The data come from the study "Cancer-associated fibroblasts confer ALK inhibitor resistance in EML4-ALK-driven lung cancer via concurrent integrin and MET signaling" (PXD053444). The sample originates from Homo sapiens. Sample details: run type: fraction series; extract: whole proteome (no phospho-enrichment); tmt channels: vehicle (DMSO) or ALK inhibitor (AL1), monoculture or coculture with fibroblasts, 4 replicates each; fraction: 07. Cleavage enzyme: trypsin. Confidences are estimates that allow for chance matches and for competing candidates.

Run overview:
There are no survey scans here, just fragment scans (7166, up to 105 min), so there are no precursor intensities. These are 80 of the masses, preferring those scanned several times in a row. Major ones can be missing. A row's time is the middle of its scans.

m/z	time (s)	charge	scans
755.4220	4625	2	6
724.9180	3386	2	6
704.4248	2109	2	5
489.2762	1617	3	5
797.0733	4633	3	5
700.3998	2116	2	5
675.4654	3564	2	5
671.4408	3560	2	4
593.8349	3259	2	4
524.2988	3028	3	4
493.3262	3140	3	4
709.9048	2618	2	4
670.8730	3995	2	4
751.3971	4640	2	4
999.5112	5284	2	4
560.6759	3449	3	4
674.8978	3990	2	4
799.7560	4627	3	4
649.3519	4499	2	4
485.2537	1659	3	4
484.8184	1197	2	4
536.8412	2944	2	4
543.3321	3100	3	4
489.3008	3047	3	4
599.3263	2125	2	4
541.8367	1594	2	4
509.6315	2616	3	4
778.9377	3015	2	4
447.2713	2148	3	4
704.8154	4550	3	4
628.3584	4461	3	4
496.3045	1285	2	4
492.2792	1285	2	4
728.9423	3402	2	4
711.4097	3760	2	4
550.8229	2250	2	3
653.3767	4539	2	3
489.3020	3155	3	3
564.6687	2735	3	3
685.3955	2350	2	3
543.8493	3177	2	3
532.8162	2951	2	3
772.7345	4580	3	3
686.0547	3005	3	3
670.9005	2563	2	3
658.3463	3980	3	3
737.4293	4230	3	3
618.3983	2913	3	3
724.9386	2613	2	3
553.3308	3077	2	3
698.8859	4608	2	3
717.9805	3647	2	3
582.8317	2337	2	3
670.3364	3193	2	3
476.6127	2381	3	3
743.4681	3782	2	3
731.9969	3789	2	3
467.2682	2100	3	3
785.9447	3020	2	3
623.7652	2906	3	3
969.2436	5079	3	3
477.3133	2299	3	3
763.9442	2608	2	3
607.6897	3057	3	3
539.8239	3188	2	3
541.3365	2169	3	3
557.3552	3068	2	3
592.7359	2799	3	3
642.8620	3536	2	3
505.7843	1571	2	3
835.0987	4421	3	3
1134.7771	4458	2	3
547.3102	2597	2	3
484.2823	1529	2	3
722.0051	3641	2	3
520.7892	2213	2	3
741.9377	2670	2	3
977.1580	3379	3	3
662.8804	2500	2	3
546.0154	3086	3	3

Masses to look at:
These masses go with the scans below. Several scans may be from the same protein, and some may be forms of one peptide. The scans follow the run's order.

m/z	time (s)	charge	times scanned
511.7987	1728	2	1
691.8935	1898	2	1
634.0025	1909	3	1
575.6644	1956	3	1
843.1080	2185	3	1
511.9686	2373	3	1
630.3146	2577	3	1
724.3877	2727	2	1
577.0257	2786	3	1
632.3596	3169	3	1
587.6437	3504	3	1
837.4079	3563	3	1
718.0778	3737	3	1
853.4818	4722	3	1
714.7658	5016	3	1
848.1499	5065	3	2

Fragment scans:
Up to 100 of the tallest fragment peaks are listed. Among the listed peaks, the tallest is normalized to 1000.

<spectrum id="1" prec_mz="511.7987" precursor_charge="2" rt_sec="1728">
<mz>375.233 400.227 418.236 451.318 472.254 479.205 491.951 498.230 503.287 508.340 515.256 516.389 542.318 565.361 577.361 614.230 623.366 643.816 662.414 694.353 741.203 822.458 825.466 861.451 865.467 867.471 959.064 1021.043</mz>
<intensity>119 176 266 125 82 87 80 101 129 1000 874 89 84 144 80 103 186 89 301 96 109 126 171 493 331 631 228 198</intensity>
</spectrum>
First choice: unidentified

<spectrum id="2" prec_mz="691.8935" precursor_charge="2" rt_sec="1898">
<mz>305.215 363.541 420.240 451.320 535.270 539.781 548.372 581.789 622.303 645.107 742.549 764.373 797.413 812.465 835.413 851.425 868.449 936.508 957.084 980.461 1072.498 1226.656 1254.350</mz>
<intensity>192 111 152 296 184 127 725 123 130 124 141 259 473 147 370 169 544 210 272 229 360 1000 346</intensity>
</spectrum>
First choice: [TMTpro]-DDSAAAPK[TMTpro] - 0.90
From: Rho GTPase-activating protein 23 (ARHGAP23, Q9P227)
Fragment assignments: 451.320 -> y1, 548.372 -> y2, 420.240 -> b1, 535.270 -> b2, 622.303 -> b3, 764.373 -> b5, 835.413 -> b6, 305.215 -> cleaved tag

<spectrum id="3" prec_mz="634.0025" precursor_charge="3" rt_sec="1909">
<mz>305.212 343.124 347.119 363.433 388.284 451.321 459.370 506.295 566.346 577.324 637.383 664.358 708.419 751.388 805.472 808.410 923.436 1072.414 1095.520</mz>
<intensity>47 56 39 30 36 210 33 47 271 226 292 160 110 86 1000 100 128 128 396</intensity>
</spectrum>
First choice: [TMTpro]-GSGASSGDTAPAADK[TMTpro] - 0.99
From: Alpha-1,2-mannosyltransferase ALG9 (ALG9, Q9H6U8)
Fragment assignments: 451.321 -> y1, 566.346 -> y2, 637.383 -> y3, 708.419 -> y4, 805.472 -> y5, 577.324 -> b4, 664.358 -> b5, 751.388 -> b6, 808.410 -> b7, 923.436 -> b8, 1095.520 -> b10, 347.119 -> internal SSGD, 305.212 -> cleaved tag

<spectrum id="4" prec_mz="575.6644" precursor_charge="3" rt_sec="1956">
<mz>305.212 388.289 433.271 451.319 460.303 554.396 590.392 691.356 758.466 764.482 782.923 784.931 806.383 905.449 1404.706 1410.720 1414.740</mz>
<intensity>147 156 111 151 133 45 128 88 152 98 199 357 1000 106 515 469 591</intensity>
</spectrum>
First choice: [TMTpro]-QEEDVNVRK[TMTpro] - 0.99
From: Nibrin (NBN, O60934)
Fragment assignments: 451.319 -> y1, 460.303 -> y5 2+, 433.271 -> b1, 691.356 -> b3, 806.383 -> b4, 905.449 -> b5, 590.392 -> y2-NH3, 305.212 -> cleaved tag

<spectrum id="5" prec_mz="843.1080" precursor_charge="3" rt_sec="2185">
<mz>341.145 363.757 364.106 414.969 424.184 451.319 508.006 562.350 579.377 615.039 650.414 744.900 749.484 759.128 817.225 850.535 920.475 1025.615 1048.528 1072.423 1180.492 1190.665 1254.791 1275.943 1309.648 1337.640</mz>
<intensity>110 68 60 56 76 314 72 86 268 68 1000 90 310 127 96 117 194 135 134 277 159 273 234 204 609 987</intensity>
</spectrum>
First choice: [TMTpro]-ERNTDQASMPENTVAQK[TMTpro] - 0.99
From: Myosin-10 (MYH10, P35580)
Fragment assignments: 451.319 -> y1, 579.377 -> y2, 650.414 -> y3, 749.484 -> y4, 850.535 -> y5, 1190.665 -> y8, 920.475 -> b5, 1048.528 -> b6, 1337.640 -> b9, 562.350 -> y2-NH3, 1309.648 -> a9, 341.145 -> internal PEN

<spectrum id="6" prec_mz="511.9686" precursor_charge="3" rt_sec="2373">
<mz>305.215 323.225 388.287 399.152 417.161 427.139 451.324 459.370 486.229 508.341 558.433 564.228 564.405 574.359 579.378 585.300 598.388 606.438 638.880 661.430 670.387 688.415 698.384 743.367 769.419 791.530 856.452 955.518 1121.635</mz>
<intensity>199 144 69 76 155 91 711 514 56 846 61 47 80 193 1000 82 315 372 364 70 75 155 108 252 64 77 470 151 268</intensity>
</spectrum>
First choice: SAVEAERLVAGK[TMTpro] - 0.99
From: Dolichyl-diphosphooligosaccharide--protein glycosyltransferase subunit 1 (RPN1, P04843)
Fragment assignments: 451.324 -> y1, 508.341 -> y2, 579.378 -> y3, 791.530 -> y5, 574.359 -> y8 2+, 638.880 -> y9 2+, 688.415 -> y10 2+, 743.367 -> b7, 856.452 -> b8, 955.518 -> b9, 486.229 -> internal EAER, 305.215 -> cleaved tag

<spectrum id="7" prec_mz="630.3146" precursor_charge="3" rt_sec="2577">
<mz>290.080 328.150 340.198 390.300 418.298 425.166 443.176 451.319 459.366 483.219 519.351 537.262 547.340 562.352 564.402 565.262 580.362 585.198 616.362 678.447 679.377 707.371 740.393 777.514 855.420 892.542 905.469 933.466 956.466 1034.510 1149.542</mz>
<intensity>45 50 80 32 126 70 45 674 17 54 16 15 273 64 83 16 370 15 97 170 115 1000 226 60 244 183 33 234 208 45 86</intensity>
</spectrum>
First choice: [TMTpro]-LEC[Carbamidomethyl]PETDC[Carbamidomethyl]EK[TMTpro] - 0.99
From: Interferon-induced protein with tetratricopeptide repeats 5 (IFIT5, Q13325)
Fragment assignments: 451.319 -> y1, 580.362 -> y2, 740.393 -> y3, 855.420 -> y4, 956.466 -> y5, 418.298 -> b1, 547.340 -> b2, 707.371 -> b3, 933.466 -> b5, 1034.510 -> b6, 1149.542 -> b7, 562.352 -> y2-H2O, 390.300 -> a1, 519.351 -> a2, 679.377 -> a3, 905.469 -> a5, 290.080 -> internal EC[Carbamidomethyl], 328.150 -> internal PET, 443.176 -> internal PETD

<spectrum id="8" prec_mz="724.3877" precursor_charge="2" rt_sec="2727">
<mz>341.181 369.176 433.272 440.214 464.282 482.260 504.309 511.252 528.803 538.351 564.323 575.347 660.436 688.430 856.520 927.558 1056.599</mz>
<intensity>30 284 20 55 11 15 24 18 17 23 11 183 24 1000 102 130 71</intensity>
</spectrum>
First choice: [TMTpro]-QAALPAAEAASSG - 0.99
From: UPF0449 protein C19orf25 (C19orf25, Q9UFG5)
Fragment assignments: 433.272 -> b1, 504.309 -> b2, 575.347 -> b3, 688.430 -> b4, 856.520 -> b6, 927.558 -> b7, 1056.599 -> b8, 660.436 -> a4, 369.176 -> internal PAAE, 440.214 -> internal PAAEA, 511.252 -> internal PAAEAA

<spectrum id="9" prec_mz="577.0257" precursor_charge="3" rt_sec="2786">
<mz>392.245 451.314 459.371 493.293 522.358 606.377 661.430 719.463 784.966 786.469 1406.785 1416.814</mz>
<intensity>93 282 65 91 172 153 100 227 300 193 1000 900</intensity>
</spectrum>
First choice: [TMTpro]-STLLFGQRAK[TMTpro] - 0.99
From: Kinesin-1 heavy chain (KIF5B, P33176)
Fragment assignments: 451.314 -> y1, 522.358 -> y2, 392.245 -> b1, 493.293 -> b2, 606.377 -> b3, 719.463 -> b4, 661.430 -> y3-NH3

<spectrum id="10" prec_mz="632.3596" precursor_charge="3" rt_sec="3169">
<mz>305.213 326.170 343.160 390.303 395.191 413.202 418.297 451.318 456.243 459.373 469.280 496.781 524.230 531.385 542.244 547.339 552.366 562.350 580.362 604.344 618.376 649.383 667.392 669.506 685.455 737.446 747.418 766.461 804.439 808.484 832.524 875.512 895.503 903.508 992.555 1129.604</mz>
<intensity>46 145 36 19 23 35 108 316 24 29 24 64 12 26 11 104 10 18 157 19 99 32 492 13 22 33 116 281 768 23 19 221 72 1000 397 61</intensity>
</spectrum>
First choice: [TMTpro]-LEAEGVPEVSEK[TMTpro] - 0.99
From: Glutaredoxin-3 (GLRX3, O76003)
Fragment assignments: 451.318 -> y1, 580.362 -> y2, 667.392 -> y3, 766.461 -> y4, 895.503 -> y5, 992.555 -> y6, 496.781 -> y6 2+, 418.297 -> b1, 547.339 -> b2, 618.376 -> b3, 747.418 -> b4, 804.439 -> b5, 903.508 -> b6, 1129.604 -> b8, 562.350 -> y2-H2O, 649.383 -> y3-H2O, 390.303 -> a1, 875.512 -> a6, 326.170 -> internal VPE, 413.202 -> internal PEVS, 542.244 -> internal PEVSE, 305.213 -> cleaved tag

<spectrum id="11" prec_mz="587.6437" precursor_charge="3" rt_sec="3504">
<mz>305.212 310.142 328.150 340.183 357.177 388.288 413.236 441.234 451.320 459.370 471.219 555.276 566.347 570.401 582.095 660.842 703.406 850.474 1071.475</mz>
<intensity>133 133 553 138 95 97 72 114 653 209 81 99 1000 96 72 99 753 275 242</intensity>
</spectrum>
First choice: TPELNLDQFHDK[TMTpro] - 0.99
From: Calnexin (CANX, P27824)
Fragment assignments: 451.320 -> y1, 566.347 -> y2, 703.406 -> y3, 850.474 -> y4, 660.842 -> y8 2+, 328.150 -> b3, 441.234 -> b4, 555.276 -> b5, 310.142 -> b3-H2O, 357.177 -> internal ELN, 471.219 -> internal NLDQ, 305.212 -> cleaved tag

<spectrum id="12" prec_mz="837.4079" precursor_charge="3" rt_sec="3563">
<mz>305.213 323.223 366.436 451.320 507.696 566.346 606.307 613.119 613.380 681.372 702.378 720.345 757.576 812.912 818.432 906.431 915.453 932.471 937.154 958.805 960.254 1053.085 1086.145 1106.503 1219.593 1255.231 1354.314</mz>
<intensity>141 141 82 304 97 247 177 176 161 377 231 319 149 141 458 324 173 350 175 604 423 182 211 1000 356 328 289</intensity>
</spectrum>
First choice: [TMTpro]-GEDNWAELMEVNHDDK[TMTpro] - 0.99
From: Ankyrin repeat domain-containing protein 13A (ANKRD13A, Q8IZ07)
Fragment assignments: 451.320 -> y1, 566.346 -> y2, 681.372 -> y3, 818.432 -> y4, 932.471 -> y5, 606.307 -> b3, 720.345 -> b4, 906.431 -> b5, 1106.503 -> b7, 1219.593 -> b8, 915.453 -> y5-NH3, 305.213 -> cleaved tag

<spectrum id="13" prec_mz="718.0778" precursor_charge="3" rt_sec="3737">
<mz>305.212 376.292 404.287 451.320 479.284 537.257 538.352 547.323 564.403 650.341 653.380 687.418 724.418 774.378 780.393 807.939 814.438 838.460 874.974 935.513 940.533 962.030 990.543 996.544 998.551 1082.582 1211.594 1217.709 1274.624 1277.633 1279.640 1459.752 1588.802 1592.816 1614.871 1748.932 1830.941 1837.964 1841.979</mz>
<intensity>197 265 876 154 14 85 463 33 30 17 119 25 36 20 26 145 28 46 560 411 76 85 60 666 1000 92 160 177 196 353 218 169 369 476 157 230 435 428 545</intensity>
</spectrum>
First choice: [TMTpro]-VPWNRLFPNADSK[TMTpro] - 0.99
From: Mitogen-activated protein kinase 1 (MAPK1, P28482)
Fragment assignments: 451.320 -> y1, 538.352 -> y2, 653.380 -> y3, 724.418 -> y4, 838.460 -> y5, 935.513 -> y6, 1082.582 -> y7, 1748.932 -> y12, 874.974 -> y12 2+, 404.287 -> b1, 687.418 -> b3, 479.284 -> b5 2+, 1217.709 -> b7, 1614.871 -> b11, 807.939 -> b11 2+, 940.533 -> b5-NH3, 376.292 -> a1, 814.438 -> internal PWNRLF

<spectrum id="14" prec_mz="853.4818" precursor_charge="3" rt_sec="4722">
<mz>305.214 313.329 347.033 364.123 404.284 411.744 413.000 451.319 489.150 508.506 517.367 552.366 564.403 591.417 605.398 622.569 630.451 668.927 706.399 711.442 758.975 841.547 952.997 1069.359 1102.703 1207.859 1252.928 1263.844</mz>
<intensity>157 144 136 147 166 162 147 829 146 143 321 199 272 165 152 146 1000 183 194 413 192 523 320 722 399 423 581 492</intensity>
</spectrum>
First choice: [TMTpro]-VILPNFLANGGDGFQM[Oxidation]IK[TMTpro] - 0.90
From: 5'-nucleotidase (NT5E, P21589)
Fragment assignments: 451.319 -> y1, 564.403 -> y2, 711.442 -> y3, 404.284 -> b1, 517.367 -> b2, 630.451 -> b3, 841.547 -> b5, 305.214 -> cleaved tag

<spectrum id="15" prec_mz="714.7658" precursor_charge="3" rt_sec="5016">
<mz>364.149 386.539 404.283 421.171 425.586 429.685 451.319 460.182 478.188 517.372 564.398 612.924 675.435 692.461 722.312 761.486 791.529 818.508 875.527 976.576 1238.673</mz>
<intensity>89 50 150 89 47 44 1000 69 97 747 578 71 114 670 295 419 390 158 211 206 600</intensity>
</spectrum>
First choice: [TMTpro]-VLPFGGTFDLVQLK[TMTpro] - 0.99
From: 5'-nucleotidase (NT5E, P21589)
Fragment assignments: 451.319 -> y1, 564.398 -> y2, 692.461 -> y3, 791.529 -> y4, 404.283 -> b1, 761.486 -> b4, 818.508 -> b5, 875.527 -> b6, 976.576 -> b7, 1238.673 -> b9, 675.435 -> y3-NH3, 364.149 -> internal TFD, 421.171 -> internal GTFD

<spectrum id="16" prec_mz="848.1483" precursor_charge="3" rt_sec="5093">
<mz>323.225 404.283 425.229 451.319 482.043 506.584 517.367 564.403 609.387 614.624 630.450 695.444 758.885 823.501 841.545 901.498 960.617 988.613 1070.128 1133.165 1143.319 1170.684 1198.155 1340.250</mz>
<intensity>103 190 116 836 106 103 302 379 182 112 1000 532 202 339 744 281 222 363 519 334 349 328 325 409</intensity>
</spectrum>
Against scan 14, this peptide measures about 16.00 Da lighter. The peaks in common include scan 14's b1, b2, b3, b5, y1 and y2. Moved by the same mass: scan 14's y3 to 695.444.
First choice: [TMTpro]-VILPNFLANGGDGFQMIK[TMTpro] - 0.99
From: 5'-nucleotidase (NT5E, P21589)
Fragment assignments: 451.319 -> y1, 564.403 -> y2, 695.444 -> y3, 823.501 -> y4, 404.283 -> b1, 517.367 -> b2, 630.450 -> b3, 841.545 -> b5, 988.613 -> b6, 960.617 -> a6

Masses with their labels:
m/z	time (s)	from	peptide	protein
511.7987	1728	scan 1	not assigned	-
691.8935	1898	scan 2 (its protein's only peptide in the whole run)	[TMTpro]-DDSAAAPK[TMTpro]	ARHGAP23 (rests on one peptide)
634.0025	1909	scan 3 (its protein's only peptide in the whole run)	[TMTpro]-GSGASSGDTAPAADK[TMTpro]	ALG9 (rests on one peptide)
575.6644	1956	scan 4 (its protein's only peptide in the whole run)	[TMTpro]-QEEDVNVRK[TMTpro]	NBN (rests on one peptide)
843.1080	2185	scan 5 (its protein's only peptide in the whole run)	[TMTpro]-ERNTDQASMPENTVAQK[TMTpro]	MYH10 (rests on one peptide)
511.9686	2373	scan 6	SAVEAERLVAGK[TMTpro]	RPN1
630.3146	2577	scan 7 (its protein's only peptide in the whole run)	[TMTpro]-LEC[Carbamidomethyl]PETDC[Carbamidomethyl]EK[TMTpro]	IFIT5 (rests on one peptide)
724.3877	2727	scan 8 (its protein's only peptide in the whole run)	[TMTpro]-QAALPAAEAASSG	C19orf25 (rests on one peptide)
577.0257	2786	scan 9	[TMTpro]-STLLFGQRAK[TMTpro]	KIF5B
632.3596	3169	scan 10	[TMTpro]-LEAEGVPEVSEK[TMTpro]	GLRX3
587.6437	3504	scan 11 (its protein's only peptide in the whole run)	TPELNLDQFHDK[TMTpro]	CANX (rests on one peptide)
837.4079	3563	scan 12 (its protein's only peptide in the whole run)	[TMTpro]-GEDNWAELMEVNHDDK[TMTpro]	ANKRD13A (rests on one peptide)
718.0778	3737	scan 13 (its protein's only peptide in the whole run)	[TMTpro]-VPWNRLFPNADSK[TMTpro]	MAPK1 (rests on one peptide)
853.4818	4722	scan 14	[TMTpro]-VILPNFLANGGDGFQM[Oxidation]IK[TMTpro]	NT5E
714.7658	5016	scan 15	[TMTpro]-VLPFGGTFDLVQLK[TMTpro]	NT5E
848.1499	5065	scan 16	[TMTpro]-VILPNFLANGGDGFQMIK[TMTpro]	NT5E

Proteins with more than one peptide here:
- Scans 14, 15 and 16: 2 peptides of 5'-nucleotidase (NT5E, P21589). These scans cover residues 414-427 and 495-512 of its 574 residues.